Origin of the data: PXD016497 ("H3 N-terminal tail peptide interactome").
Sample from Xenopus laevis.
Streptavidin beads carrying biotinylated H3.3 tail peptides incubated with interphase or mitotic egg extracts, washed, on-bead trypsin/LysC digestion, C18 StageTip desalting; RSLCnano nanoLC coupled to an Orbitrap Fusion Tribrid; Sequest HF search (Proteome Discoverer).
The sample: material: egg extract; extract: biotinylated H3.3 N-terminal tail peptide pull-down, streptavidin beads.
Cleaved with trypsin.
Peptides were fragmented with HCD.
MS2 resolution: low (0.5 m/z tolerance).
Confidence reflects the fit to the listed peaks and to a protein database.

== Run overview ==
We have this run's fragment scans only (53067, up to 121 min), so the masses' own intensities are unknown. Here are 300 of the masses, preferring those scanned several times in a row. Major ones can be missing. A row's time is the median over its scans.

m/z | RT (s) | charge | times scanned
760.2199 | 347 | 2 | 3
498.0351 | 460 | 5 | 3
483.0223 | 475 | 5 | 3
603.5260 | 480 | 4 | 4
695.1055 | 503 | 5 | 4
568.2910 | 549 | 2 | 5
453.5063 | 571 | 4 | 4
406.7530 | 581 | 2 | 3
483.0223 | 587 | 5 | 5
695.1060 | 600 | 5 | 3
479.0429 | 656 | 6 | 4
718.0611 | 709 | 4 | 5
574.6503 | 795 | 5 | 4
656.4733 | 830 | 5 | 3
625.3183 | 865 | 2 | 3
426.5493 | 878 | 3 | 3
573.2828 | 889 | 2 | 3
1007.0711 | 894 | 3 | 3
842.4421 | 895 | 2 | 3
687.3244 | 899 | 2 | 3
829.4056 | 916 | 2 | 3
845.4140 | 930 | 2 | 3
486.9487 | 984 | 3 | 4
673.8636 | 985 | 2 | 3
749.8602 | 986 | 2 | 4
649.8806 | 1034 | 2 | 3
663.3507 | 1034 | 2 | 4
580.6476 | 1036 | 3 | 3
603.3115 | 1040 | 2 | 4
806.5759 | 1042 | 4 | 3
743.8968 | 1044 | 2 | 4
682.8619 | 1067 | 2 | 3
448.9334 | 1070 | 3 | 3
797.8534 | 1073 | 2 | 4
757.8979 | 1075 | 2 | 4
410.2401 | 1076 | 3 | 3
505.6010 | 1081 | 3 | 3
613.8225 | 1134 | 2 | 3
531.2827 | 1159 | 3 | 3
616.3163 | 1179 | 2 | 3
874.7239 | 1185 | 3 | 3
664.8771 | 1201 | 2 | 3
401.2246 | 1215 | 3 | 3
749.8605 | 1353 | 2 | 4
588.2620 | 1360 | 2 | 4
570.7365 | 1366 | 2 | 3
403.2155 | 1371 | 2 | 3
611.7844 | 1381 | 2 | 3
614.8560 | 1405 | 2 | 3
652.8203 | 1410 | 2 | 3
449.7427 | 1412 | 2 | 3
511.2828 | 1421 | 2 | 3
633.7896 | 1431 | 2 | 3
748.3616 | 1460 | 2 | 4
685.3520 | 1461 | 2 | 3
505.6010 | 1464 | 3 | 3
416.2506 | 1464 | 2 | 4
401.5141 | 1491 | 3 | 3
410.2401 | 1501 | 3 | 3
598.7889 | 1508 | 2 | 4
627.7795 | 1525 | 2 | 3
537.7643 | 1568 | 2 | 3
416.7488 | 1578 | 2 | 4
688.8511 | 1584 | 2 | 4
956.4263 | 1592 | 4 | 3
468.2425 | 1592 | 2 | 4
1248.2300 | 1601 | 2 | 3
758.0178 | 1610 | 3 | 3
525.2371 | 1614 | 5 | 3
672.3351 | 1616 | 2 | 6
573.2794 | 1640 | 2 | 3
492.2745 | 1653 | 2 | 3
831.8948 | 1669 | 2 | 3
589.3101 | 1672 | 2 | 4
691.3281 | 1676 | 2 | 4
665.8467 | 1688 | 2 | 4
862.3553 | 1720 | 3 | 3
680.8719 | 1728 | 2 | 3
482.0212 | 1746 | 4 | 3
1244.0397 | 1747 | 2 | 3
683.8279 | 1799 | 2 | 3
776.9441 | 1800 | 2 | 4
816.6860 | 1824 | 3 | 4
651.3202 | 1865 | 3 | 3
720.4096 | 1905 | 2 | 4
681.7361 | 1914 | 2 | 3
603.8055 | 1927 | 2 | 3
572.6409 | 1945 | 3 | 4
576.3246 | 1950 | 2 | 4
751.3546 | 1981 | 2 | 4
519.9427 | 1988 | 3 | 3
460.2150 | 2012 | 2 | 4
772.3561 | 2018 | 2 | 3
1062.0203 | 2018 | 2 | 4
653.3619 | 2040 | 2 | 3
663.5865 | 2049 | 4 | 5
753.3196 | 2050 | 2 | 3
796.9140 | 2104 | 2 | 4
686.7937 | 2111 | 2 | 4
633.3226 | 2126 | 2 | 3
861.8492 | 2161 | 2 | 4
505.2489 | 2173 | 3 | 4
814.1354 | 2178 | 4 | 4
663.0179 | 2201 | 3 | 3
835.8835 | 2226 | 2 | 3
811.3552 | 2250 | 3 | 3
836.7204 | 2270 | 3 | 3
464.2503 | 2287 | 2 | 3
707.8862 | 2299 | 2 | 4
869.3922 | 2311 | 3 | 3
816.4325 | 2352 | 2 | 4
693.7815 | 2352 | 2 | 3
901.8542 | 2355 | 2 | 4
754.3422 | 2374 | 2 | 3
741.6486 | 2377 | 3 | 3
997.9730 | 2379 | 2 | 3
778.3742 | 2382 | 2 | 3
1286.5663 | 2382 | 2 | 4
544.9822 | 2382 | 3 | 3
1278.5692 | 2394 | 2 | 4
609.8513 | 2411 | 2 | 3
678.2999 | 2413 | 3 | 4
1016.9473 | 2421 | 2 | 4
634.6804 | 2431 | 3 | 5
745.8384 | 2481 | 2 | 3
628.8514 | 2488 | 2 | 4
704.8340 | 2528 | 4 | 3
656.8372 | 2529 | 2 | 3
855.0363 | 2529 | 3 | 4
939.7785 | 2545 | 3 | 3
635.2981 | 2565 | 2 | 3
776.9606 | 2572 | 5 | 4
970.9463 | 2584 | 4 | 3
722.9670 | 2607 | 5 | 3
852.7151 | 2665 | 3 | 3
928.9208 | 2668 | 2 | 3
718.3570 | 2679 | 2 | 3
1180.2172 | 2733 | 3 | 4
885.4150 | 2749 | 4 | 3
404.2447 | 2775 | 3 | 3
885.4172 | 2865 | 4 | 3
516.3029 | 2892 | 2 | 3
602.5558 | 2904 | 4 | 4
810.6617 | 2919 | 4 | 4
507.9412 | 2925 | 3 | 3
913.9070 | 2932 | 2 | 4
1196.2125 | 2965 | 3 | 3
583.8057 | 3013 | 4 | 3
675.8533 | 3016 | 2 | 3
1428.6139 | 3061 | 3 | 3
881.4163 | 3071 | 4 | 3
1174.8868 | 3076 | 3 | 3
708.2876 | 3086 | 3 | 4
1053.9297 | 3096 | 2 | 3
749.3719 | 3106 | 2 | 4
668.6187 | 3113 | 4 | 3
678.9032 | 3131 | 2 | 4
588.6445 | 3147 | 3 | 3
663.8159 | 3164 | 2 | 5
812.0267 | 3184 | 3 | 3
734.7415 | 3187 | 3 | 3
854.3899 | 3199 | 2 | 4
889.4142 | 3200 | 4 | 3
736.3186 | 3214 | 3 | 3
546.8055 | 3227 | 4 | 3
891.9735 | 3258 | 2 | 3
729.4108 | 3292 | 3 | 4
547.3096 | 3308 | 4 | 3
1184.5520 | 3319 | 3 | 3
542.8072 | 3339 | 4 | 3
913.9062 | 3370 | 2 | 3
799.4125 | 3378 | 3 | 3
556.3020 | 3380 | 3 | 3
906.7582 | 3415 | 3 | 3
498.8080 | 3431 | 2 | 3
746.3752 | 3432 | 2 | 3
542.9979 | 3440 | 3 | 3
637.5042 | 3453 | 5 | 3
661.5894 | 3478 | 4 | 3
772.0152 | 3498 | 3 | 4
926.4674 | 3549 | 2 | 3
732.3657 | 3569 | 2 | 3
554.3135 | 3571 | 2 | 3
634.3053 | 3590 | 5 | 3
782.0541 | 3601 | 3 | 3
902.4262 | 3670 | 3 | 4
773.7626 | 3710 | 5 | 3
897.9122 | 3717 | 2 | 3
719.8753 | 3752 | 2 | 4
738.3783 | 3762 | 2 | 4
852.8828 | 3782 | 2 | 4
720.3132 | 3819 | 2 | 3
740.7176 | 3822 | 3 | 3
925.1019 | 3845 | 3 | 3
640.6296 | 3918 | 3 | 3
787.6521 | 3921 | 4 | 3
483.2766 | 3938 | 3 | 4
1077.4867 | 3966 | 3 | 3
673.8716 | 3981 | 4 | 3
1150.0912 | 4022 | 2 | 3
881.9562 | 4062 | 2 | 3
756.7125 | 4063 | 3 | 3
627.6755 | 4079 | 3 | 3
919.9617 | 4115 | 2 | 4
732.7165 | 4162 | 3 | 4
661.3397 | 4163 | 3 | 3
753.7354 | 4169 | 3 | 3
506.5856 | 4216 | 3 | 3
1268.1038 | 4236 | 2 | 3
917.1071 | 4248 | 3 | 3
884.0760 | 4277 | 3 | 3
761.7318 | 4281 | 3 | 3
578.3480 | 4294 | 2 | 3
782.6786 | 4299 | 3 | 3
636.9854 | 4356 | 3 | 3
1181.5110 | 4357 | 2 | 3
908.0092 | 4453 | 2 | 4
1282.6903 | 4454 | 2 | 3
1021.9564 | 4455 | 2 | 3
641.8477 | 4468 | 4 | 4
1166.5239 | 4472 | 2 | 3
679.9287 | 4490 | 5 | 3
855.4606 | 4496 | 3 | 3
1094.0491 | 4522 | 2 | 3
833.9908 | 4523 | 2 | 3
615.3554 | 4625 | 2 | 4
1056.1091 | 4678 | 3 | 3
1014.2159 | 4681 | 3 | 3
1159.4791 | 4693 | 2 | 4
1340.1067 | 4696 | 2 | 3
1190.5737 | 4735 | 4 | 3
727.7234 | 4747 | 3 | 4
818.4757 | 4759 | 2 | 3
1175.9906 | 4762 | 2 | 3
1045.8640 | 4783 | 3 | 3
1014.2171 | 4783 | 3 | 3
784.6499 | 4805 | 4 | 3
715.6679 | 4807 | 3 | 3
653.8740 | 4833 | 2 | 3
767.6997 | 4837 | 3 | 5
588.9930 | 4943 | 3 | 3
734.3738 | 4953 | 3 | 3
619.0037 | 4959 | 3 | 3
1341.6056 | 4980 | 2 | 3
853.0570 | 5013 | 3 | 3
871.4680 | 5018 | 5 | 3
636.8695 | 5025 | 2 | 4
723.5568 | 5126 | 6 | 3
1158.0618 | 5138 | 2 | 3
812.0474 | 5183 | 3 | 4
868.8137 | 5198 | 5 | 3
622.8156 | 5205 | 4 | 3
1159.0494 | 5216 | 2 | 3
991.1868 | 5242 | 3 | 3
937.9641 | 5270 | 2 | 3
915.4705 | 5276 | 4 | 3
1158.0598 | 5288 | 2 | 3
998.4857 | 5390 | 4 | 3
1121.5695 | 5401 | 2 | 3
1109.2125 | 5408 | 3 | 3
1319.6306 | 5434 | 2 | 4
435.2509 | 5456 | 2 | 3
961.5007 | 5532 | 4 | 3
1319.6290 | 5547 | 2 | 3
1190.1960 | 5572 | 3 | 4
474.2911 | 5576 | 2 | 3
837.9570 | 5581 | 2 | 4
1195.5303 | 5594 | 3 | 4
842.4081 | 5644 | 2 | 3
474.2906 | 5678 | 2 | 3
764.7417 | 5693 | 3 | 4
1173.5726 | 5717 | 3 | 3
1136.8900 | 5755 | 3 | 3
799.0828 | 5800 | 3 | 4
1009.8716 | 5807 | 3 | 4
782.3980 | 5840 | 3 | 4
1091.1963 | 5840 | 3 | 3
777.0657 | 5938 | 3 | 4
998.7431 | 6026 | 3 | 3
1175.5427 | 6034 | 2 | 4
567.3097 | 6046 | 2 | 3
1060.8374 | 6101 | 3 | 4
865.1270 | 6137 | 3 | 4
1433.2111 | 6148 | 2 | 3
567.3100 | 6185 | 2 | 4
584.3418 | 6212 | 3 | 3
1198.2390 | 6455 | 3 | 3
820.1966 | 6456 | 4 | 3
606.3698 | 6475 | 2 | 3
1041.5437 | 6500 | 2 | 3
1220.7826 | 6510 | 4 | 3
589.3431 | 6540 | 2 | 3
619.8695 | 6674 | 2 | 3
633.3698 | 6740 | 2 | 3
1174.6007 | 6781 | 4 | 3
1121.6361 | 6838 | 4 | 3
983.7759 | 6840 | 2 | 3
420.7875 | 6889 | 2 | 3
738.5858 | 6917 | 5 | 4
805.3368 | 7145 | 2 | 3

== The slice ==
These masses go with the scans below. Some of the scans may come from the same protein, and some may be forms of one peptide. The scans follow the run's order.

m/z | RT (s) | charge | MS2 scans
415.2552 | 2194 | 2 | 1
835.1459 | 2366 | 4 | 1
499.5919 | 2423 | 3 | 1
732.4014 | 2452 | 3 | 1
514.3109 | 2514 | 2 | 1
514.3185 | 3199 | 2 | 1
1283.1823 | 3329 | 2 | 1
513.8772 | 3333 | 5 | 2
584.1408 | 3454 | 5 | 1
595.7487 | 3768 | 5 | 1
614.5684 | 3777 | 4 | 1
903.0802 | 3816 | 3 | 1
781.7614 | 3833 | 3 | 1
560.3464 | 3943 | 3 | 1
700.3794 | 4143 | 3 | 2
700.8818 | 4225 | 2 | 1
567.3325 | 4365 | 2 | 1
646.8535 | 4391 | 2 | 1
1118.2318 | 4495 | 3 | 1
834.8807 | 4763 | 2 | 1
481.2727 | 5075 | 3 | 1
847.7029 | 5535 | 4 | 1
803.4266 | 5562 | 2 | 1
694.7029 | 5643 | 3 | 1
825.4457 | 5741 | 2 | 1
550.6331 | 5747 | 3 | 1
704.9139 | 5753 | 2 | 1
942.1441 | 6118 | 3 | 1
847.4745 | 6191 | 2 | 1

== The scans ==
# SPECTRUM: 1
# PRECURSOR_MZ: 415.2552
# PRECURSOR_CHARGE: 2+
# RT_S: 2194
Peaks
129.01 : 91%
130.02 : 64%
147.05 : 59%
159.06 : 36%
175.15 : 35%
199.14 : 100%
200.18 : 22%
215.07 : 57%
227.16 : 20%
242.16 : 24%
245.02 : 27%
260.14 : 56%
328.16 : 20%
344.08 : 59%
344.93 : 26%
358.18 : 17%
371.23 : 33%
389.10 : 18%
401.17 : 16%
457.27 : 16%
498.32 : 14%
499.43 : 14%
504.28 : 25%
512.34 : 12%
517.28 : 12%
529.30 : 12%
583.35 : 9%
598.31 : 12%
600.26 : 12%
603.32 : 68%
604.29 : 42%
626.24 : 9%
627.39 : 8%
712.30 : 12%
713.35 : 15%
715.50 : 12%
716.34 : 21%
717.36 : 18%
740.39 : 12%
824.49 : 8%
Ions assigned: y1 +K = 147.05, y2 +L = 260.14, y3 +E = 389.10, y4 +D = 504.28, y5 +V = 603.32, y6 +I = 716.34, b2 +II = 227.16, y1-H2O = 129.01, y2-H2O = 242.16, a2 = 199.14
Putative IDs:
#1 IIVDELK - 98%
Protein: Small ribosomal subunit protein RACK1 (rack1.L, Q8AVP6)

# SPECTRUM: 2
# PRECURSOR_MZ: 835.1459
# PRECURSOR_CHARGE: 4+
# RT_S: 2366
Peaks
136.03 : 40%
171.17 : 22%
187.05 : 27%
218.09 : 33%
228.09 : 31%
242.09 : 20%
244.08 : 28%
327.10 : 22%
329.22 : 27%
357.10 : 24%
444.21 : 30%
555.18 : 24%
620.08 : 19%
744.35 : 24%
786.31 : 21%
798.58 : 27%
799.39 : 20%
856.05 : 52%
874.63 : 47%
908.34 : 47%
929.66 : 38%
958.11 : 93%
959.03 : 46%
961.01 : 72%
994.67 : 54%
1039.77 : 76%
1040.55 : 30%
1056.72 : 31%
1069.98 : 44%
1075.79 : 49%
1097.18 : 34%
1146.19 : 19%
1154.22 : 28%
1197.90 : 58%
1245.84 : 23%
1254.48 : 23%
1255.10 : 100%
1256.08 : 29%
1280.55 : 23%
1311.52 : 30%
Ions assigned: y2 +AK = 218.09, y4 +PE = 444.21, y7 +GDQ = 744.35, y16++ = 856.05, y17++ +F = 929.66, y17+++ = 620.08, y18++ +G = 958.11, y19++ +Y = 1039.77, y20++ +D = 1097.18, y21++ +N = 1154.22, y22++ +S = 1197.90, y23++ +N = 1254.48, y24++ +I = 1311.52, y24+++ = 874.63, y25+++ +T = 908.34, y27+++ +GT = 961.01, y28+++ +T = 994.67, y30+++ +GE = 1056.72, y31+++ +G = 1075.79, b2 +IG = 171.17, b3 +G = 228.09, b4 +E = 357.10, y5-NH3 = 555.18, y3-H2O or a4 = 329.22, y23-H2O++ or y23-NH3++ = 1245.84, imm Y = 136.03
Putative IDs:
#1 IGGETGTTINSNDYGFGGQKRPLDDGDQPEAK - 99%
Protein: Far upstream element-binding protein 1 (fubp1.S, A0A8J0V8K7)

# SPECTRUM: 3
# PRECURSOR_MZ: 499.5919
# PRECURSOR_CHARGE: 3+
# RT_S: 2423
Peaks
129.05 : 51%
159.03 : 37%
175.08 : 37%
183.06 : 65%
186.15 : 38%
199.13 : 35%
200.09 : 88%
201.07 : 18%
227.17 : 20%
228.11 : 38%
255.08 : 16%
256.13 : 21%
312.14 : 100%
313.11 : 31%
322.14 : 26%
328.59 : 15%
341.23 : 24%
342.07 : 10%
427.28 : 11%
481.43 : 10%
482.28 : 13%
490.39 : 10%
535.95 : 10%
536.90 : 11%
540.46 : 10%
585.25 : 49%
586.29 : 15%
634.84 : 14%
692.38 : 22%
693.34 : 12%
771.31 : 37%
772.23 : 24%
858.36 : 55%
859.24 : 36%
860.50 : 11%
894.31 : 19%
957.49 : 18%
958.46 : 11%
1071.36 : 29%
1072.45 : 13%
Ions assigned: y1 +R = 175.08, y2 +H = 312.14, y3 +D = 427.28, y5 +SA = 585.25, y6 +W = 771.31, y7 +S = 858.36, y8 +V = 957.49, y9 +N = 1071.36, b2 +AQ = 200.09, b10++ = 535.95, b2-NH3 = 183.06, imm W = 159.03, y5 13C = 586.29, y6 13C = 772.23, y7 13C = 859.24, y8 13C = 958.46, y9 13C = 1072.45
Putative IDs:
#1 AQIINVSWSADHR - 99%
Protein: a variant or close relative of Dihydrolipoamide acetyltransferase component of pyruvate dehydrogenase complex (dbt.L, Q642P5)

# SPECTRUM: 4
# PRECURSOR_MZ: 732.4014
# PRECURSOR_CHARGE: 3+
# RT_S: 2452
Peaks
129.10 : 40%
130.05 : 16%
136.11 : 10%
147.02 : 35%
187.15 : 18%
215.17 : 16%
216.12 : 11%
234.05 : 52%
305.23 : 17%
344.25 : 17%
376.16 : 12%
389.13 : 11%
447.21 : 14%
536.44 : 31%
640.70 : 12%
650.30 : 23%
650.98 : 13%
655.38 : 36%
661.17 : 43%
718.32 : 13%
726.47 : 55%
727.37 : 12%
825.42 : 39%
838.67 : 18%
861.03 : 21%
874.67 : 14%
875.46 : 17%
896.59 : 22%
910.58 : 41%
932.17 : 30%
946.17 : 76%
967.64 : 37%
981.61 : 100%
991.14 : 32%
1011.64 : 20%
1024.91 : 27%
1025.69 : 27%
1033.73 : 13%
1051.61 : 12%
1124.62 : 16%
Ions assigned: y1 +K = 147.02, y2 +S = 234.05, y3 +A = 305.23, y4 +A = 376.16, y5 +A = 447.21, y11++ = 536.44, y13++ +LD = 650.30, y19++ = 991.14, y19+++ = 661.17, b2 +LT = 215.17, b8 = 896.59, b10 +LD = 1124.62, b11++ +R = 640.70, b15++ = 825.42, b16++ +V = 875.46, b17++ +A = 910.58, b18++ +A = 946.17, b19++ +A = 981.61, b20++ +S = 1024.91, y1-H2O = 129.10, a2 = 187.15, precursor-H2O+++ = 726.47
Putative IDs:
#1 LTPQGQRDLDRIAGQVAAASK - 99%
Protein: Small ribosomal subunit protein eS19 (XELAEV_18003966mg, A0AA97PYN5)

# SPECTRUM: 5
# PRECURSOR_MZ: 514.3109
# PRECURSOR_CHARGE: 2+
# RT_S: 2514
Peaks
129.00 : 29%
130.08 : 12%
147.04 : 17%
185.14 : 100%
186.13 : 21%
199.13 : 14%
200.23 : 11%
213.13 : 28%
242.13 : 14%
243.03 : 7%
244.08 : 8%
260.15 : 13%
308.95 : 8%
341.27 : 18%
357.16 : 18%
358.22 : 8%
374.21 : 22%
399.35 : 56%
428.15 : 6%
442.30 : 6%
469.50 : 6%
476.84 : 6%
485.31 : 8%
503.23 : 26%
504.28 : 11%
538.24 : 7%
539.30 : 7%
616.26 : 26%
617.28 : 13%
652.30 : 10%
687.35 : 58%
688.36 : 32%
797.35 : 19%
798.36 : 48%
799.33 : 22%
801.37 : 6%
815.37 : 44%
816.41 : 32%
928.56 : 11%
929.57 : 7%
Ions assigned: y1 +K = 147.04, y2 +L = 260.15, y3 +N = 374.21, y4 +E = 503.23, y5 +L = 616.26, y5++ = 308.95, y6 +A = 687.35, y7 +Q = 815.37, y8 +L = 928.56, b2 +VL = 213.13, b3 +Q = 341.27, y1-H2O = 129.00, y2-H2O = 242.13, y3-NH3 = 357.16, y4-H2O = 485.31, y7-H2O = 797.35, y7-NH3 = 798.36, y7-H2O++ = 399.35, a2 = 185.14, y4 13C = 504.28, y5 13C = 617.28, y6 13C = 688.36, y7-NH3 13C = 799.33, y8 13C = 929.57
Putative IDs:
#1 VLQALENLK - 99%
Protein: a variant or close relative of Small ribosomal subunit protein eS19 (XELAEV_18003966mg, A0AA97PYN5)

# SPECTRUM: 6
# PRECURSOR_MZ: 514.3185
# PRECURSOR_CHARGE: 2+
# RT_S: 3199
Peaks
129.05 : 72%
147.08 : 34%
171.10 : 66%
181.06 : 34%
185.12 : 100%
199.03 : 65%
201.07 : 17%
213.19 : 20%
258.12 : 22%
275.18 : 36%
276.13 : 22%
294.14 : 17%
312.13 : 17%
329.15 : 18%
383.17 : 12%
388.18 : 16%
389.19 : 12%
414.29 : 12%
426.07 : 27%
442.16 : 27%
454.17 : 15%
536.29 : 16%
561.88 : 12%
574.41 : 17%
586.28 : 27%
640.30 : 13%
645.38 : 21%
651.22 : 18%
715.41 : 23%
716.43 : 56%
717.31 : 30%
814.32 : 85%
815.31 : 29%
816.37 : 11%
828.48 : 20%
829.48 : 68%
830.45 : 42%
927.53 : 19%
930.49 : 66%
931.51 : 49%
Ions assigned: y1 +K = 147.08, y2 +K = 275.18, y3 +I = 388.18, y4 +W = 574.41, y5 +A = 645.38, y6 +A = 716.43, y7 +I = 829.48, y8 +T = 930.49, b2 +PT = 199.03, b3 +I = 312.13, b4 +A = 383.17, b5 +A = 454.17, b6 +W = 640.30, y1-H2O = 129.05, y2-NH3 = 258.12, b2-H2O = 181.06, b3-H2O = 294.14, a2 = 171.10, y6 13C = 717.31, y7 13C = 830.45, y8 13C = 931.51
Putative IDs:
#1 PTIAAWIKK - 99%
Protein: glutathione transferase (hpgds.S, Q7SZA7)

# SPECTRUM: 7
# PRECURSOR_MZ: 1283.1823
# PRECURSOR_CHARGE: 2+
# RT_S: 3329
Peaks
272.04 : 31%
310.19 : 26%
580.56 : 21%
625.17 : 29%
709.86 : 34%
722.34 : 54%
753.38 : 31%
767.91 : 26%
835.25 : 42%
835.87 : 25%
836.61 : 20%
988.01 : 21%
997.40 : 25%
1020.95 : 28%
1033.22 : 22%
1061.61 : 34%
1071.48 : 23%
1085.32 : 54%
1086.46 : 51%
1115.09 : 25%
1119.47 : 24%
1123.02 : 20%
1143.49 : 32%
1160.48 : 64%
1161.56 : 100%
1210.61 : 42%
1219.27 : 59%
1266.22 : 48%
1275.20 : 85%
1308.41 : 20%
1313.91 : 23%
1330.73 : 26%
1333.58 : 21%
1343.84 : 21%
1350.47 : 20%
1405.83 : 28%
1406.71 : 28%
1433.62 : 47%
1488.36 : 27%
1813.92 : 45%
Ions assigned: y2 +YK = 310.19, y5 +VES = 625.17, y6 +K = 753.38, y8 +ED = 997.40, y11 +LVV = 1308.41, y12 +P = 1405.83, b6 = 722.34, b7 +I = 835.25, b9 +PE = 1061.61, b10 +V = 1160.48, b19++ = 1085.32, b10-NH3 = 1143.49, y12 13C = 1406.71
Putative IDs:
#1 GHRIEEIPEVPLVVEDKVESYK - 99%
Protein: Large ribosomal subunit protein uL4A (rpl4-a, P08429) (or a close relative)

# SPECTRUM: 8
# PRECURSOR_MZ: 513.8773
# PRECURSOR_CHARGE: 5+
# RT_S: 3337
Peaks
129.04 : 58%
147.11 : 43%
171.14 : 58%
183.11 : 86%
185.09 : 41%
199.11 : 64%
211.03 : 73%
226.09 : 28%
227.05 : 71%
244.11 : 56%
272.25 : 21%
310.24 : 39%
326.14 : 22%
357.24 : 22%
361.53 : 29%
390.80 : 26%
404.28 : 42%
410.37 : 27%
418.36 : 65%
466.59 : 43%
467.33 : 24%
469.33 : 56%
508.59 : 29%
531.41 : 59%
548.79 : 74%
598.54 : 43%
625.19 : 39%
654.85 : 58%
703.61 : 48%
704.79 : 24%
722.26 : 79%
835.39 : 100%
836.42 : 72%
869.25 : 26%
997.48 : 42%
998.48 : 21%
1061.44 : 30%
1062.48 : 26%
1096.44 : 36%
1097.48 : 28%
Same neutral mass as scan 7, in a different charge state and at about the same time. Recurring here: scan 7's b6, b7, b9, y2, y5 and y8.
Ions assigned: y1 +K = 147.11, y2 +Y = 310.24, y3++ +S = 199.11, y5 +VE = 625.19, y8 +EDK = 997.48, y9 +V = 1096.44, y9++ = 548.79, y11++ +LV = 654.85, y12++ +P = 703.61, y12+++ = 469.33, b6 = 722.26, b6++ = 361.53, b7 +I = 835.39, b7++ = 418.36, b9 +PE = 1061.44, b9++ = 531.41, y1-H2O = 129.04, y8 13C = 998.48, y9 13C = 1097.48
Putative IDs:
#1 GHRIEEIPEVPLVVEDKVESYK - 99%
Protein: Large ribosomal subunit protein uL4A (rpl4-a, P08429) (or a close relative)

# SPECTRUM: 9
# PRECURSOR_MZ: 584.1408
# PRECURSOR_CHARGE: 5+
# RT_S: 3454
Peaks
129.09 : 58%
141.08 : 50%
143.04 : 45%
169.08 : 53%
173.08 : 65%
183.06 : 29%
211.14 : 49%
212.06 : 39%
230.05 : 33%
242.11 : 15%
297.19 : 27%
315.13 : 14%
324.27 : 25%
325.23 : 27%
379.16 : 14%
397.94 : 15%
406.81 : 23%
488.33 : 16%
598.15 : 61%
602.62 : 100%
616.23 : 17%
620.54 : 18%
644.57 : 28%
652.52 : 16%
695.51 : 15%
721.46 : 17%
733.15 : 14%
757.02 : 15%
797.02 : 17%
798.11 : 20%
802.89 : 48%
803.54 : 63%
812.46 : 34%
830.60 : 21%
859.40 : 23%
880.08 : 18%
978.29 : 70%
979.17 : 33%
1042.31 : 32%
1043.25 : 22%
Ions assigned: y4 = 488.33, y5 +K = 616.23, y7 +PV = 812.46, y7++ = 406.81, y14++ = 757.02, y15++ +F = 830.60, y18++ +PVV = 978.29, y18+++ = 652.52, y20+++ +IK = 733.15, y22+++ +PL = 802.89, b2 +AA = 143.04, b3 +S = 230.05, b8 = 721.46, y1-H2O = 129.09, b4-H2O = 325.23, a4 = 315.13, y19++ or y9 = 1042.31
Putative IDs:
#1 AASIPAPLIKPVVFAGKDVTEPVKGFHK - 90%
Protein: Dihydrolipoamide acetyltransferase component of pyruvate dehydrogenase complex (dbt.L, Q642P5)

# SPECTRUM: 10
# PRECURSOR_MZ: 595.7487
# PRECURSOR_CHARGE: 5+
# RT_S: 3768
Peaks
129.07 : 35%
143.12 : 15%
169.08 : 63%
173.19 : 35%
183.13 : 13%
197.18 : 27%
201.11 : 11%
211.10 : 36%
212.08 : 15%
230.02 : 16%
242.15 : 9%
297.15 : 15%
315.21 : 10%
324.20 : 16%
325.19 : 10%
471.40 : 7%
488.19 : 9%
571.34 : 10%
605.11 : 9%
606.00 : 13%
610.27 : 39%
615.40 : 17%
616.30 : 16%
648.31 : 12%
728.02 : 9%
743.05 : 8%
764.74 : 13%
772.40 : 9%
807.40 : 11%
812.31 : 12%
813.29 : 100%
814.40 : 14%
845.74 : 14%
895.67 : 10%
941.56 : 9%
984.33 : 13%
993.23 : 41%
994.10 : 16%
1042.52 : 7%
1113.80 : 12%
Ions assigned: y4 = 488.19, y7 +PVK = 812.31, y8 +E = 941.56, y8++ = 471.40, y9 +T = 1042.52, y10++ +V = 571.34, y14++ = 772.40, y18++ = 993.23, y20++ +IK = 1113.80, y20+++ = 743.05, y22+++ +PL = 813.29, b2 +AA = 143.12, b3 +S = 230.02, y1-H2O = 129.07, a4 = 315.21, y15++ or y23+++ = 845.74
Putative IDs:
#1 AASIPVPLIKPVVFTGKDVTEPVKGFHK - 90%
Protein: a variant or close relative of Dihydrolipoamide acetyltransferase component of pyruvate dehydrogenase complex (dbt.L, Q642P5)

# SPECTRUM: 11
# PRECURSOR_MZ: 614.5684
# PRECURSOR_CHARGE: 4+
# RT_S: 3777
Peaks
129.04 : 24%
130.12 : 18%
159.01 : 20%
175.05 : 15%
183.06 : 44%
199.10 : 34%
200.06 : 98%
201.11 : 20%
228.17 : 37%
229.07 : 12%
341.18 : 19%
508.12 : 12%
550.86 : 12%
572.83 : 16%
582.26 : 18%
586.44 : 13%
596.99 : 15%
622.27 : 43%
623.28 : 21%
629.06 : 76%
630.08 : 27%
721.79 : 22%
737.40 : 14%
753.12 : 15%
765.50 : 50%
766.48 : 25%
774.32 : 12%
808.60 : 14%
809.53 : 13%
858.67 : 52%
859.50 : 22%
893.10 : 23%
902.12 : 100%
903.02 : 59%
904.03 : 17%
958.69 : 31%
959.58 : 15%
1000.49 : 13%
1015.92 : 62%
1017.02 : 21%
Ions assigned: y1 +R = 175.05, y6 = 622.27, y7 +D = 737.40, y11++ = 629.06, y13++ +AD = 721.79, y14++ +S = 765.50, y15++ +W = 858.67, y15+++ = 572.83, y16++ +S = 902.12, y17++ +I = 958.69, y18++ +N = 1015.92, b2 +AQ = 200.06, y16-H2O++ = 893.10, b2-NH3 = 183.06, imm W = 159.01, y6 13C = 623.28
Putative IDs:
#1 AQIINISWSADHRIIDGATMSR - 99%
Protein: Dihydrolipoamide acetyltransferase component of pyruvate dehydrogenase complex (dbt.L, Q642P5)

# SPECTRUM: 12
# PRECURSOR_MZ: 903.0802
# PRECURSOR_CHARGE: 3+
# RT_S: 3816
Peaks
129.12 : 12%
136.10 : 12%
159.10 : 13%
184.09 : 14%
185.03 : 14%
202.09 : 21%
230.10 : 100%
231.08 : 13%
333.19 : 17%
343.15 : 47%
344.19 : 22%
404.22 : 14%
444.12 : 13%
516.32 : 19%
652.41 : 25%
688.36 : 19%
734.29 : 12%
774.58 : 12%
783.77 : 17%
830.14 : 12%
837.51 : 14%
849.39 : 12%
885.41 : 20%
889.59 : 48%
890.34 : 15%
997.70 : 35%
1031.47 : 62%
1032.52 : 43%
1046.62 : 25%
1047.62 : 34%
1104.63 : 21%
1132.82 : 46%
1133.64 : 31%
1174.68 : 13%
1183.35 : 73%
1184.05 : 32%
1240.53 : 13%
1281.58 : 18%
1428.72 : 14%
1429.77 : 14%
Ions assigned: y2 +WK = 333.19, y3 +A = 404.22, y6 +TTQ = 734.29, y9 +PAE = 1031.47, y9++ = 516.32, y11 +SY = 1281.58, y12 +F = 1428.72, y13++ +H = 783.77, y15++ +PD = 889.59, y17++ +TD = 997.70, y20++ +GNV = 1132.82, y21++ +T = 1183.35, b2 +ND = 230.10, b3 +I = 343.15, b4 +T = 444.12, y1-H2O = 129.12, y13-H2O++ = 774.58, a2 = 202.09, imm Y = 136.10, imm W = 159.10, y9 13C = 1032.52, y12 13C = 1429.77
Putative IDs:
#1 NDITGNVTDPDHFSYPAETTQAWK - 99%
Protein: NAD(P)H dehydrogenase [quinone] 1 (nqo1.L, A0A8J0UYD8)

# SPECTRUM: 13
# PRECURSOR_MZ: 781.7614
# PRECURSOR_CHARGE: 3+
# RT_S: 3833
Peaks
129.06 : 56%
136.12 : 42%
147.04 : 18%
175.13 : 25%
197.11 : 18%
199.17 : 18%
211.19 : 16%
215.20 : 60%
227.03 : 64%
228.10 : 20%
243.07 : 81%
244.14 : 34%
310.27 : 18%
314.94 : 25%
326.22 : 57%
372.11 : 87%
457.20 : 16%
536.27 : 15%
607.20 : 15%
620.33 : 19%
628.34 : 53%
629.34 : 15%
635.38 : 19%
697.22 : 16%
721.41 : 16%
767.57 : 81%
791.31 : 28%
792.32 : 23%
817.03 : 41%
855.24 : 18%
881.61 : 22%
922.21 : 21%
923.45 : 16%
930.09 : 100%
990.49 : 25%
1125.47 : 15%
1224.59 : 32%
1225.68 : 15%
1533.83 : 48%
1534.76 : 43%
Ions assigned: y1 +K = 147.04, y9 = 1125.47, y10 +V = 1224.59, y13 +PLV = 1533.83, y13++ = 767.57, y14++ +V = 817.03, y16++ +PE = 930.09, y16+++ = 620.33, b2 +IE = 243.07, b3 +E = 372.11, y1-H2O = 129.06, a2 = 215.20, a4 = 457.20, y15++ or y7 = 881.61, imm Y = 136.12, y10 13C = 1225.68, y13 13C = 1534.76
Putative IDs:
#1 IEEIPEVPLVVEDKVESYKK - 90%
Protein: Large ribosomal subunit protein uL4A (rpl4-a, P08429) (or a close relative)

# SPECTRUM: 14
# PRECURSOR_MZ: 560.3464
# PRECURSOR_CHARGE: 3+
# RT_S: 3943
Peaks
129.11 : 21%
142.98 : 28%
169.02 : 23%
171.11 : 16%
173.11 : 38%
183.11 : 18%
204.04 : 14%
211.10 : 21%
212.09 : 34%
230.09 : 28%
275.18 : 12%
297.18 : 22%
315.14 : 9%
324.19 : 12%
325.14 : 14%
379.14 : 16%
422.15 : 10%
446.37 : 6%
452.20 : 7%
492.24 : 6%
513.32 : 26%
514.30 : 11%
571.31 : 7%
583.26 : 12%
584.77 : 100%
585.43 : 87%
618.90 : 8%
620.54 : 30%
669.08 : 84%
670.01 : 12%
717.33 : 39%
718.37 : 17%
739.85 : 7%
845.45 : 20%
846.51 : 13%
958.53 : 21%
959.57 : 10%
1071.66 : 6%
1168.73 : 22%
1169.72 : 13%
Ions assigned: y2 +GK = 204.04, y3 +A = 275.18, y4 +F = 422.15, y7 +PVV = 717.33, y8 +K = 845.45, y9 +I = 958.53, y10 +L = 1071.66, y11 +P = 1168.73, y11++ = 584.77, y13++ +PA = 669.08, y13+++ = 446.37, y15+++ +SI = 513.32, b2 +AA = 142.98, b3 +S = 230.09, b4-H2O = 325.14, a4 = 315.14, b3-H2O or y4++ = 212.09, y12++ or b13-H2O++ = 620.54, y7 13C = 718.37, y8 13C = 846.51, y9 13C = 959.57, y11 13C = 1169.72
Putative IDs:
#1 AASIPAPLIKPVVFAGK - 99%
Protein: Dihydrolipoamide acetyltransferase component of pyruvate dehydrogenase complex (dbt.L, Q642P5)

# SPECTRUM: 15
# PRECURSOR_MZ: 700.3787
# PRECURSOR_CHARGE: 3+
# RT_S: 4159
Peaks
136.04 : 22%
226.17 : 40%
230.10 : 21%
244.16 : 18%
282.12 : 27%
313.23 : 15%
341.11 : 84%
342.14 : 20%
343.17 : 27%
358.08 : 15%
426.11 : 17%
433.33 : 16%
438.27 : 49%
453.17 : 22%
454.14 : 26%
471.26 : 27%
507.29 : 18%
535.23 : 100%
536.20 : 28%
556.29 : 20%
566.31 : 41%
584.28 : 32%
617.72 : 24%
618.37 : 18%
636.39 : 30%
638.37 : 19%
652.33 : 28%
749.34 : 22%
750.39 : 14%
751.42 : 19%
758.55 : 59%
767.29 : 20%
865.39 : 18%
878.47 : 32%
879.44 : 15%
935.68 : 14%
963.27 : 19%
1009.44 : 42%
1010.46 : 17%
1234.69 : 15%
Ions assigned: y2 +PK = 244.16, y3 +P = 341.11, y4 +P = 438.27, y5 +P = 535.23, y6 +T = 636.39, y7 +I = 749.34, y8 +E = 878.47, y9 +M = 1009.44, y11 +PQ = 1234.69, y11++ = 617.72, y14++ +PPS = 758.55, y18++ = 935.68, b2 +QT = 230.10, b4 +GA = 358.08, b5 +I = 471.26, b6 +L = 584.28, b9 +PPS = 865.39, b9++ = 433.33, y2-H2O = 226.17, y12-H2O++ = 652.33, b5-H2O = 453.17, b5-NH3 = 454.14, b6-H2O = 566.31, a6 = 556.29, y5 13C = 536.20, y8 13C = 879.44, y9 13C = 1010.46
Putative IDs:
#1 QTGAILPPSPQMEITPPPPK - 99%
Protein: Dihydrolipoamide acetyltransferase component of pyruvate dehydrogenase complex (dbt.L, Q642P5)

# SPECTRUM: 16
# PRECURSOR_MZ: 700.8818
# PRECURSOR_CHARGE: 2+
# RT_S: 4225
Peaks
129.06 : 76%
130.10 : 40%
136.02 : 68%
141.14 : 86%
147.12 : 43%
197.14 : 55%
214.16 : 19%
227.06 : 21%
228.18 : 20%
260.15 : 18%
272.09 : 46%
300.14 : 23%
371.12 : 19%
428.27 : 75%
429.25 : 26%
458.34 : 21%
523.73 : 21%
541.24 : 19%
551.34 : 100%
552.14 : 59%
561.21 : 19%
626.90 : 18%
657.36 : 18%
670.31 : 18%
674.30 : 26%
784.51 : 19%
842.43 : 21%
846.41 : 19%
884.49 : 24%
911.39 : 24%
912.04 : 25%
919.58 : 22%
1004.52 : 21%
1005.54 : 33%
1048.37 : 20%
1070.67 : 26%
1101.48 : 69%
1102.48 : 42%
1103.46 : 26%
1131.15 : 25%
Ions assigned: y1 +K = 147.12, y2 +I = 260.15, y4 +PA = 428.27, y5 +L = 541.24, y6 +E = 670.31, y7 +N = 784.51, y9 +GY = 1004.52, y10 +P = 1101.48, y10++ = 551.34, b2 +IW = 300.14, b9 = 1070.67, y1-H2O = 129.06, b7-H2O = 842.43, a2 = 272.09, imm Y = 136.02, y4 13C = 429.25, y10 13C = 1102.48
Putative IDs:
#1 IWPGYNELPAIK - 99%
Protein: cyclin-dependent kinase (cdk11b.S, A0A8J0TD03)

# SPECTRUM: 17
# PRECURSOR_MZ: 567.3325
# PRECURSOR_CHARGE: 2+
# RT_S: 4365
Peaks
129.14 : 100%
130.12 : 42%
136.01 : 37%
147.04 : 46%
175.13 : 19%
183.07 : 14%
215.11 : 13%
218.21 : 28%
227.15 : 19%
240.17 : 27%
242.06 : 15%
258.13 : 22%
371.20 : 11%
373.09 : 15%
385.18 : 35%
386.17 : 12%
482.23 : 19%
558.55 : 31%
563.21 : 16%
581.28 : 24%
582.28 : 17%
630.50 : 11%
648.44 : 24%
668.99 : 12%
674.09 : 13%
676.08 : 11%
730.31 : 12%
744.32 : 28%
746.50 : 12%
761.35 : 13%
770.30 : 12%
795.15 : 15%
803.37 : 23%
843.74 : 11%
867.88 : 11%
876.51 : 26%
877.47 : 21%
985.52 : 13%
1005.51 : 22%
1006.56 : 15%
Ions assigned: y1 +K = 147.04, y2 +A = 218.21, y6 = 648.44, y7 +I = 761.35, y8 +D = 876.51, y9 +E = 1005.51, b2 +KE = 258.13, b3 +D = 373.09, b7 = 803.37, y1-H2O = 129.14, b2-H2O = 240.17, b5-H2O = 581.28, precursor-H2O++ = 558.55, y9 13C = 1006.56
Putative IDs:
#1 KEDILGFLAK - 99%
Protein: Dihydrolipoamide acetyltransferase component of pyruvate dehydrogenase complex (dbt.L, Q642P5)

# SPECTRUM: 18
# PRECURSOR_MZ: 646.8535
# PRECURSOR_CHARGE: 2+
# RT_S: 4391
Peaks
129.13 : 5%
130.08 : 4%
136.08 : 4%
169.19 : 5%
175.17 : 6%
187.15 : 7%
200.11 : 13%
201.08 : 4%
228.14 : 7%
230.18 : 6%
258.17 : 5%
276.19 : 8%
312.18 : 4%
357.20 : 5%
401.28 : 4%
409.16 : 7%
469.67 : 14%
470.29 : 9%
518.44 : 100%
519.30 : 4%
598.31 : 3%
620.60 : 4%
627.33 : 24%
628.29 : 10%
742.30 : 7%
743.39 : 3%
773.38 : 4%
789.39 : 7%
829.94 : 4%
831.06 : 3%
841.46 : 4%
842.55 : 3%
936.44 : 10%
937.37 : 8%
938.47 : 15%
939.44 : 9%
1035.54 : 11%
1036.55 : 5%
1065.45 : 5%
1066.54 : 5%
Ions assigned: y1 +R = 175.17, y3 +IL = 401.28, y5 +PE = 627.33, y6 +D = 742.30, y7 +V = 841.46, y8 +P = 938.47, y8++ = 469.67, y9 +P = 1035.54, y9++ = 518.44, b2 +WA = 258.17, a2 = 230.18, y5 13C = 628.29, y6 13C = 743.39, y8 13C = 939.44, y9 13C = 1036.55
Putative IDs:
#1 WAPPVDPEILR - 99%
Protein: PAN2-PAN3 deadenylation complex catalytic subunit PAN2 (PAN2, A0A974DIV0)

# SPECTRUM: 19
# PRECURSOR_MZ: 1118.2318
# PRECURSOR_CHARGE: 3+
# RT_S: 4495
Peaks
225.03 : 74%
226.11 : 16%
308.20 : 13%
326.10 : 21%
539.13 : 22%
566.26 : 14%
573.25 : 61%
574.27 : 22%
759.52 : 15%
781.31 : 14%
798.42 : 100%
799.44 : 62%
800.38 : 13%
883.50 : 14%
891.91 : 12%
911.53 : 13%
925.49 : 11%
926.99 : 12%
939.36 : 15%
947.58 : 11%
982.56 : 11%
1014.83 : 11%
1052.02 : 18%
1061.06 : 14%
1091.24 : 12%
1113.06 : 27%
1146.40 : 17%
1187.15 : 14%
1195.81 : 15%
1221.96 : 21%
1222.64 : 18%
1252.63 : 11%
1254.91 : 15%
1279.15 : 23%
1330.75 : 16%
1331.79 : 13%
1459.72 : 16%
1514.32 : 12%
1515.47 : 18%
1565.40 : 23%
Ions assigned: y5 = 573.25, y7 +PQ = 798.42, y8 +I = 911.53, y9 +A = 982.56, y12 +GQY = 1330.75, y29++ = 1514.32, b2 +SH = 225.03, b3 +T = 326.10, b6 +GGV = 539.13, b10 = 925.49, b13 +VDL = 1252.63, b16++ +HGA = 759.52, b18++ +YT = 891.91, b24++ = 1221.96, y7-NH3 = 781.31, y5 13C = 574.27, y7 13C = 799.44, y12 13C = 1331.79
Putative IDs:
#1 SHTGGVSLDAVDLHGAYTIQGQYAIPQPDLTK - 90%
Protein: K Homology domain-containing protein (pcbp3.L, A0A974DR24)

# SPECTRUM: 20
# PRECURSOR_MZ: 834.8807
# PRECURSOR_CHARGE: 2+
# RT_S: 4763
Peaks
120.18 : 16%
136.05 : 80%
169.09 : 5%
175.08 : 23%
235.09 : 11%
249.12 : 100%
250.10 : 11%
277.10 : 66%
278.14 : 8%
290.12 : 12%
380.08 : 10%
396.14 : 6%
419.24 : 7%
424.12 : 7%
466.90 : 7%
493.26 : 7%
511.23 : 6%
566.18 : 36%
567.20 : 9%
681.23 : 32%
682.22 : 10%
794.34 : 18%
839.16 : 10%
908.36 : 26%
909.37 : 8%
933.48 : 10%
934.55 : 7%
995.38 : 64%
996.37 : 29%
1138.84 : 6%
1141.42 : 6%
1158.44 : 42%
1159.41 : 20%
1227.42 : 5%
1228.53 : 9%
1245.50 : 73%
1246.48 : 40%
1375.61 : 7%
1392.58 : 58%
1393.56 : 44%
Ions assigned: y1 +R = 175.08, y2 +D = 290.12, y3 +E = 419.24, y4 +F = 566.18, y5 +D = 681.23, y6 +I = 794.34, y7 +N = 908.36, y8 +S = 995.38, y9 +Y = 1158.44, y10 +S = 1245.50, y11 +F = 1392.58, b2 +YL = 277.10, b3 +F = 424.12, b4 +S = 511.23, y9-NH3 = 1141.42, y10-H2O = 1227.42, y10-NH3 = 1228.53, y11-NH3 = 1375.61, b4-H2O = 493.26, a2 = 249.12, a3 = 396.14, imm F = 120.18, y4 13C = 567.20, y5 13C = 682.22, y7 13C = 909.37, y8 13C = 996.37, y9 13C = 1159.41, y10 13C = 1246.48, y11 13C = 1393.56
Putative IDs:
#1 YLFSYSNIDFEDR - 99%
Protein: glutathione transferase (hpgds.S, Q7SZA7)

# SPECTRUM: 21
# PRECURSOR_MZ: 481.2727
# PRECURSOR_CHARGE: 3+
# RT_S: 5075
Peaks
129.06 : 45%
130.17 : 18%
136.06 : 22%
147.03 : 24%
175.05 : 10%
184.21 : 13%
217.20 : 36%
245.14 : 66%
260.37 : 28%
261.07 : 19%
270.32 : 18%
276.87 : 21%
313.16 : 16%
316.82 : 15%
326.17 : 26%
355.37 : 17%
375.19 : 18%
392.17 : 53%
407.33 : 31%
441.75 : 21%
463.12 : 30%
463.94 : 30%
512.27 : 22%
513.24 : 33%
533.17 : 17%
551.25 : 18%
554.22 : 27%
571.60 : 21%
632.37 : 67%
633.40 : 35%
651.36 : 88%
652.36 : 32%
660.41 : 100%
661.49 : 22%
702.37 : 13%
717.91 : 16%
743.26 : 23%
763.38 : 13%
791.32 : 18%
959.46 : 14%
Ions assigned: y1 +K = 147.03, y2 +L = 260.37, y3 +F = 407.33, y4 +F = 554.22, y5 +P = 651.36, y5++ = 326.17, y6++ +M = 392.17, b3 +GVR = 313.16, b5 +LS = 513.24, b6 +F = 660.41, b7 +M = 791.32, a2 or y1-H2O = 129.06, y5 13C = 652.36, b6 13C = 661.49
Putative IDs:
#1 GVRLSFMPFFLK - 99%
Protein: Dihydrolipoamide acetyltransferase component of pyruvate dehydrogenase complex (dbt.L, Q642P5)

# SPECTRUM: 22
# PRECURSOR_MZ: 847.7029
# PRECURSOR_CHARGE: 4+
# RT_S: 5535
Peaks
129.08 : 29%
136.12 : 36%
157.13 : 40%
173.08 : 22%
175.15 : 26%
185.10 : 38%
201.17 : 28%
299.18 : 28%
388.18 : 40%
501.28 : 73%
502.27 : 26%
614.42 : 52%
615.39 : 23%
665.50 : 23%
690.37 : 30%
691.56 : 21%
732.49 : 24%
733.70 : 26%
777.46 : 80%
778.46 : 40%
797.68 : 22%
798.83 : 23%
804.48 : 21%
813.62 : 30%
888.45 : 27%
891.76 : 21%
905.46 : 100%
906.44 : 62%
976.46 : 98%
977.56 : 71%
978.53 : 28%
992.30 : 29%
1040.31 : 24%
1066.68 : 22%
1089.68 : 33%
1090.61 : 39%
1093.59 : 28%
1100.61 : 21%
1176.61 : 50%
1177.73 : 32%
Ions assigned: y1 +R = 175.15, y3 +NV = 388.18, y4 +I = 501.28, y5 +L = 614.42, y6 +Y = 777.46, y7 +Q = 905.46, y8 +A = 976.46, y9 +L = 1089.68, y10 +S = 1176.61, b2 +IA = 185.10, b3 +N = 299.18, a2 = 157.13, y7-NH3 or y17-H2O++ = 888.45, imm Y = 136.12, y4 13C = 502.27, y5 13C = 615.39, y6 13C = 778.46, y7 13C = 906.44, y8 13C = 977.56, y10 13C = 1177.73
Putative IDs:
#1 IANPVEGSNDRQVTITGSTASISLAQYLINVR - 90%
Protein: K Homology domain-containing protein (pcbp3.L, A0A974DR24)

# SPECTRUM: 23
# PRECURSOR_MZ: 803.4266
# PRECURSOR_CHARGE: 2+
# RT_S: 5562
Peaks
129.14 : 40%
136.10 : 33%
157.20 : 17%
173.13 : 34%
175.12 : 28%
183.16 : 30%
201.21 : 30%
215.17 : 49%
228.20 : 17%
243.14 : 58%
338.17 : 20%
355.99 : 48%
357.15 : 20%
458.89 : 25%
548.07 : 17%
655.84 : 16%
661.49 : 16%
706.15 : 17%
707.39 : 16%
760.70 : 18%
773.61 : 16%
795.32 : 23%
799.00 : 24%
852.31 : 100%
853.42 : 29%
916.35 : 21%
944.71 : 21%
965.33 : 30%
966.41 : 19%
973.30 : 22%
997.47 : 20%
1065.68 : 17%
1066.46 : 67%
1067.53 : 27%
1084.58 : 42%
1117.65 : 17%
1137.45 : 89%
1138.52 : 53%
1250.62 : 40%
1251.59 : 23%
Ions assigned: y1 +R = 175.12, y6 = 795.32, y7 +G = 852.31, y8 +I = 965.33, y9 +T = 1066.46, y10 +A = 1137.45, y11 +L = 1250.62, b2 +EL = 243.14, b3 +L = 355.99, b3-H2O = 338.17, a2 = 215.17, y7 13C = 853.42, y8 13C = 966.41, y9 13C = 1067.53, y10 13C = 1138.52, y11 13C = 1251.59
Putative IDs:
#1 ELLLATIGEQFTDR - 99%
Protein: Eukaryotic translation initiation factor 4E type 3-A (eif4e3-a, Q6GR08)

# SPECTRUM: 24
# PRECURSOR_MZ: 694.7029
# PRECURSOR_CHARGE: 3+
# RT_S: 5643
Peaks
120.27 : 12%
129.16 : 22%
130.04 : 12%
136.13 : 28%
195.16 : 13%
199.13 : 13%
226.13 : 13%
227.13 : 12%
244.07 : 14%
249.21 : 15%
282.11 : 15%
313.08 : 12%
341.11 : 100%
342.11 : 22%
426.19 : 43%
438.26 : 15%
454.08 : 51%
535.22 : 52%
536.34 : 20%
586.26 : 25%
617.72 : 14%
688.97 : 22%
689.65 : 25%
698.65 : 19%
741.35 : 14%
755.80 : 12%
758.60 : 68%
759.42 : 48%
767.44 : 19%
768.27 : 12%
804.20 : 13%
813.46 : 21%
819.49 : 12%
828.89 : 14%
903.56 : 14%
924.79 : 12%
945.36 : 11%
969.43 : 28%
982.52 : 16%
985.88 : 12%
Compared with scan 15, the neutral mass is about 17.03 Da lighter. Recurring here: scan 15's y2, y3, y4, y5, y11++ and y14++. Moved by the same mass: that scan's b5 to 454.08.
Ions assigned: y2 +PK = 244.07, y3 +P = 341.11, y4 +P = 438.26, y5 +P = 535.22, y11++ = 617.72, y14++ +PPS = 758.60, y19++ = 985.88, b5 = 454.08, b10 = 945.36, y2-H2O = 226.13, a4 = 313.08, a5 = 426.19, precursor-H2O+++ = 688.97, y5 13C = 536.34
Putative IDs:
#1 (-17.03)-QTGAILPPSPQMEITPPPPK - 90%
Protein: Dihydrolipoamide acetyltransferase component of pyruvate dehydrogenase complex (dbt.L, Q642P5)

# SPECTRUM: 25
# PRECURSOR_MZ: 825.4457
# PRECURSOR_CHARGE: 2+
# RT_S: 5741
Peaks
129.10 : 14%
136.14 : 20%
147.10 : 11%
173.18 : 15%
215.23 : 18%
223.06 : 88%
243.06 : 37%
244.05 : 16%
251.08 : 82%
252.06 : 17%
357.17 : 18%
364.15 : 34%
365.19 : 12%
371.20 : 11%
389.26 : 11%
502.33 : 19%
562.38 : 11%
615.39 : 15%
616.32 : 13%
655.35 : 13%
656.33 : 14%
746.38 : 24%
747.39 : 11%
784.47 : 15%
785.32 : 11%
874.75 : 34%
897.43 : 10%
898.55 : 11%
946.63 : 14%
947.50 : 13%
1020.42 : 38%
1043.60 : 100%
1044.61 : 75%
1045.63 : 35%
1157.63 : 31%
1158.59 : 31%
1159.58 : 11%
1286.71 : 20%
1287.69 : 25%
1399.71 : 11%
Ions assigned: y1 +K = 147.10, y3 +EL = 389.26, y4 +L = 502.33, y5 +L = 615.39, y6 +M = 746.38, y8 +SL = 946.63, y9 +P = 1043.60, y10 +N = 1157.63, y11 +E = 1286.71, y12 +L = 1399.71, b2 +SY = 251.08, b3 +L = 364.15, y1-H2O = 129.10, y3-H2O = 371.20, a2 = 223.06, imm Y = 136.14, b3 13C = 365.19, y6 13C = 747.39, y9 13C = 1044.61
Putative IDs:
#1 SYLENPSLMLLELK - 99%
Protein: Dihydrolipoamide acetyltransferase component of pyruvate dehydrogenase complex (dbt.L, Q642P5)

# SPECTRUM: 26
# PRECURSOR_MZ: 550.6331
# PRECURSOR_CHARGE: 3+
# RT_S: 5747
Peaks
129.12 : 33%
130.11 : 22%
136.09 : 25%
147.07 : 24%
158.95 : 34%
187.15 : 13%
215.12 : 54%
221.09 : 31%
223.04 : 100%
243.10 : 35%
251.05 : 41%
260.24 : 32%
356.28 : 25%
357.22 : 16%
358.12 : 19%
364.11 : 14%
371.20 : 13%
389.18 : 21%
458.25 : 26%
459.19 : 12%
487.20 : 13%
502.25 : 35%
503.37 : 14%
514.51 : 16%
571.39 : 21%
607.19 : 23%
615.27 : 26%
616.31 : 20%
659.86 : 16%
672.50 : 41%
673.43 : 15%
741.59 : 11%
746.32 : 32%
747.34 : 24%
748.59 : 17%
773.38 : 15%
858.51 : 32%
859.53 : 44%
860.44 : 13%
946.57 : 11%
The same neutral mass as scan 25, at another charge and at about the same time. Recurring here: scan 25's b2, b3, y1, y3, y4, y5, y6 and y8.
Ions assigned: y1 +K = 147.07, y2 +L = 260.24, y3 +E = 389.18, y4 +L = 502.25, y5 +L = 615.27, y6 +M = 746.32, y7 +L = 859.53, y8 +S = 946.57, b2 +SY = 251.05, b3 +L = 364.11, b5 +EN = 607.19, y1-H2O = 129.12, y2-NH3 = 243.10, y3-H2O = 371.20, a2 = 223.04, imm Y = 136.09, y4 13C = 503.37, y7 13C = 860.44
Putative IDs:
#1 SYLENPSLMLLELK - 99%
Protein: Dihydrolipoamide acetyltransferase component of pyruvate dehydrogenase complex (dbt.L, Q642P5)

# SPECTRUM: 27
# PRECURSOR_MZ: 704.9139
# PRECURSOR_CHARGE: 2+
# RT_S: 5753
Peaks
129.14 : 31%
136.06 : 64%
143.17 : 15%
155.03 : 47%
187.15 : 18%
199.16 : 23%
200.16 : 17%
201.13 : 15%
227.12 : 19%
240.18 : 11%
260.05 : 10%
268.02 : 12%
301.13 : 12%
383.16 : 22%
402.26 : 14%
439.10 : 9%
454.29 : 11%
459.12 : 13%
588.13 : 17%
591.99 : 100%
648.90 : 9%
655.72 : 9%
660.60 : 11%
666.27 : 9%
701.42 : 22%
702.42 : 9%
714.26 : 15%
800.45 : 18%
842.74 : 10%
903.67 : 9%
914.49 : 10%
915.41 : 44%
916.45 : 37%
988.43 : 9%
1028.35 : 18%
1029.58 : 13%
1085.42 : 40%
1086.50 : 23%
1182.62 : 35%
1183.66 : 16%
Ions assigned: y3 +GPK = 301.13, y4 +T = 402.26, y5 +W = 588.13, y6 +L = 701.42, y7 +V = 800.45, y8 +D = 915.41, y9 +I = 1028.35, y10 +G = 1085.42, y11 +P = 1182.62, y11++ = 591.99, b2 +LL = 227.12, y1-H2O = 129.14, a2 = 199.16, y6 13C = 702.42, y10 13C = 1086.50, y11 13C = 1183.66
Putative IDs:
#1 LLPGIDVLWTGPK - 99%
Protein: Protein O-GlcNAcase (oga.S, A0A974CBF7)

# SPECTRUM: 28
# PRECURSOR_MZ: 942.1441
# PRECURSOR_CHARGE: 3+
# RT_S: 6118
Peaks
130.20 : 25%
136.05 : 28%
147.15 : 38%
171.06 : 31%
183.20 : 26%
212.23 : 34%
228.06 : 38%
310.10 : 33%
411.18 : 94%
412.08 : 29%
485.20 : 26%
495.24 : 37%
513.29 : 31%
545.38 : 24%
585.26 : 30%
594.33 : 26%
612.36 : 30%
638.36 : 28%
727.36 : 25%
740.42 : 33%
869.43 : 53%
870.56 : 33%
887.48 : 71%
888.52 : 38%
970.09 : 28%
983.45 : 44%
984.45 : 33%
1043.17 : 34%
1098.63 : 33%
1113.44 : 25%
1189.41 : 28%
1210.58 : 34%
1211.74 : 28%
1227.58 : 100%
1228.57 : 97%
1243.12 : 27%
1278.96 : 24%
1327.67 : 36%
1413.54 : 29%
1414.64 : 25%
Ions assigned: y1 +K = 147.15, y2 +Y = 310.10, y3 +T = 411.18, y5 +NI = 638.36, y7 +CQ = 869.43, y8 +N = 983.45, y10 +DE = 1227.58, y12 +SV = 1413.54, y18++ = 1043.17, b6 = 513.29, b7 +V = 612.36, b8 +Q = 740.42, b9 +F = 887.48, b6-H2O = 495.24, b7-H2O = 594.33, a6 = 485.20, imm Y = 136.05, y3 13C = 412.08, y7 13C = 870.56, b9 13C = 888.52, y10 13C = 1228.57, y12 13C = 1414.64
Putative IDs:
#1 AASLGLVQFPILNSSVDENCQNITYK - 99%
Protein: Dihydrolipoamide acetyltransferase component of pyruvate dehydrogenase complex (dbt.L, Q642P5)

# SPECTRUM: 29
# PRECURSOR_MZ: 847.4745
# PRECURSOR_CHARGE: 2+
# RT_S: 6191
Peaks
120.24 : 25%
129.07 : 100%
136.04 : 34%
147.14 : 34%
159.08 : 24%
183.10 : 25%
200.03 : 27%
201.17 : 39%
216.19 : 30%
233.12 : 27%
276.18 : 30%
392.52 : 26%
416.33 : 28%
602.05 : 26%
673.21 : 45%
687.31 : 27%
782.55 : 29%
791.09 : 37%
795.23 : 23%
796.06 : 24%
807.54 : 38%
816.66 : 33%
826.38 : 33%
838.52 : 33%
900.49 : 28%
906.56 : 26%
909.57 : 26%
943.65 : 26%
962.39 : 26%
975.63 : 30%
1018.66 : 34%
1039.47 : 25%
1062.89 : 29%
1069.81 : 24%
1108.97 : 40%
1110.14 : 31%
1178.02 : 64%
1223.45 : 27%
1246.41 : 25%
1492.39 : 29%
Ions assigned: nothing assigned
Putative IDs: unidentified

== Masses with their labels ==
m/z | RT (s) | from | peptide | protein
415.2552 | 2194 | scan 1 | IIVDELK | rack1.L
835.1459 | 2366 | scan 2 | IGGETGTTINSNDYGFGGQKRPLDDGDQPEAK | fubp1.S
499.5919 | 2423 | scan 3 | AQIINVSWSADHR | a variant or close relative of dbt.L
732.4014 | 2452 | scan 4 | LTPQGQRDLDRIAGQVAAASK | Small ribosomal subunit protein eS19 (A0AA97PYN5)
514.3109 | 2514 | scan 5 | VLQALENLK | a variant or close relative of Small ribosomal subunit protein eS19 (A0AA97PYN5)
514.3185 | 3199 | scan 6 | PTIAAWIKK | hpgds.S
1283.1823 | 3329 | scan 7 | GHRIEEIPEVPLVVEDKVESYK | rpl4-a (or a close relative)
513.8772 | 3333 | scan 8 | GHRIEEIPEVPLVVEDKVESYK | rpl4-a (or a close relative)
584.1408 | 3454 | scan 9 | AASIPAPLIKPVVFAGKDVTEPVKGFHK | dbt.L
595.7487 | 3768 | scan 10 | AASIPVPLIKPVVFTGKDVTEPVKGFHK | a variant or close relative of dbt.L
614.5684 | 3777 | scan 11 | AQIINISWSADHRIIDGATMSR | dbt.L
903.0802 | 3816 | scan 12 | NDITGNVTDPDHFSYPAETTQAWK | nqo1.L
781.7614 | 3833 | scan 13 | IEEIPEVPLVVEDKVESYKK | rpl4-a (or a close relative)
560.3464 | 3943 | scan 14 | AASIPAPLIKPVVFAGK | dbt.L
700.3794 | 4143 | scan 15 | QTGAILPPSPQMEITPPPPK | dbt.L
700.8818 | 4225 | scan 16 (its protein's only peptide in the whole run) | IWPGYNELPAIK | cdk11b.S (rests on one peptide)
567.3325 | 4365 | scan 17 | KEDILGFLAK | dbt.L
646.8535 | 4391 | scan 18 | WAPPVDPEILR | PAN2
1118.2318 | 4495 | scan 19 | SHTGGVSLDAVDLHGAYTIQGQYAIPQPDLTK | pcbp3.L
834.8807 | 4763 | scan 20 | YLFSYSNIDFEDR | hpgds.S
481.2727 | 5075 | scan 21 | GVRLSFMPFFLK | dbt.L
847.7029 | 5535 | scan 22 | IANPVEGSNDRQVTITGSTASISLAQYLINVR | pcbp3.L
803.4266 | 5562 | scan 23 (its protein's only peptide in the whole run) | ELLLATIGEQFTDR | eif4e3-a (rests on one peptide)
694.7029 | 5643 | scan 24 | (-17.03)-QTGAILPPSPQMEITPPPPK | dbt.L
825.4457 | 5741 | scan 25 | SYLENPSLMLLELK | dbt.L
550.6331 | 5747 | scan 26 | SYLENPSLMLLELK | dbt.L
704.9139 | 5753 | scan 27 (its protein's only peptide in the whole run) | LLPGIDVLWTGPK | oga.S (rests on one peptide)
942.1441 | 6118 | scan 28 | AASLGLVQFPILNSSVDENCQNITYK | dbt.L
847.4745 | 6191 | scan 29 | unknown | -

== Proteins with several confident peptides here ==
- Scans 3, 9, 10, 11, 14, 15, 17, 21, 24, 25, 26 and 28: 10 peptides of Dihydrolipoamide acetyltransferase component of pyruvate dehydrogenase complex (dbt.L, Q642P5) or of its close relatives.
- Scans 4 and 5: 2 peptides of Small ribosomal subunit protein eS19 (XELAEV_18003966mg, A0AA97PYN5) or of its close relatives.
- Scans 6 and 20: 2 peptides of glutathione transferase (hpgds.S, Q7SZA7). These scans cover residues 20-32 and 180-188 of its 197 residues.
- Scans 7, 8 and 13: 2 peptides of Large ribosomal subunit protein uL4A (rpl4-a, P08429). These scans cover residues 145-167 of its 396 residues. Each could also come from a close relative.
- Scans 19 and 22: 2 peptides of K Homology domain-containing protein (pcbp3.L, A0A974DR24). These scans cover residues 213-244 and 311-342 of its 353 residues.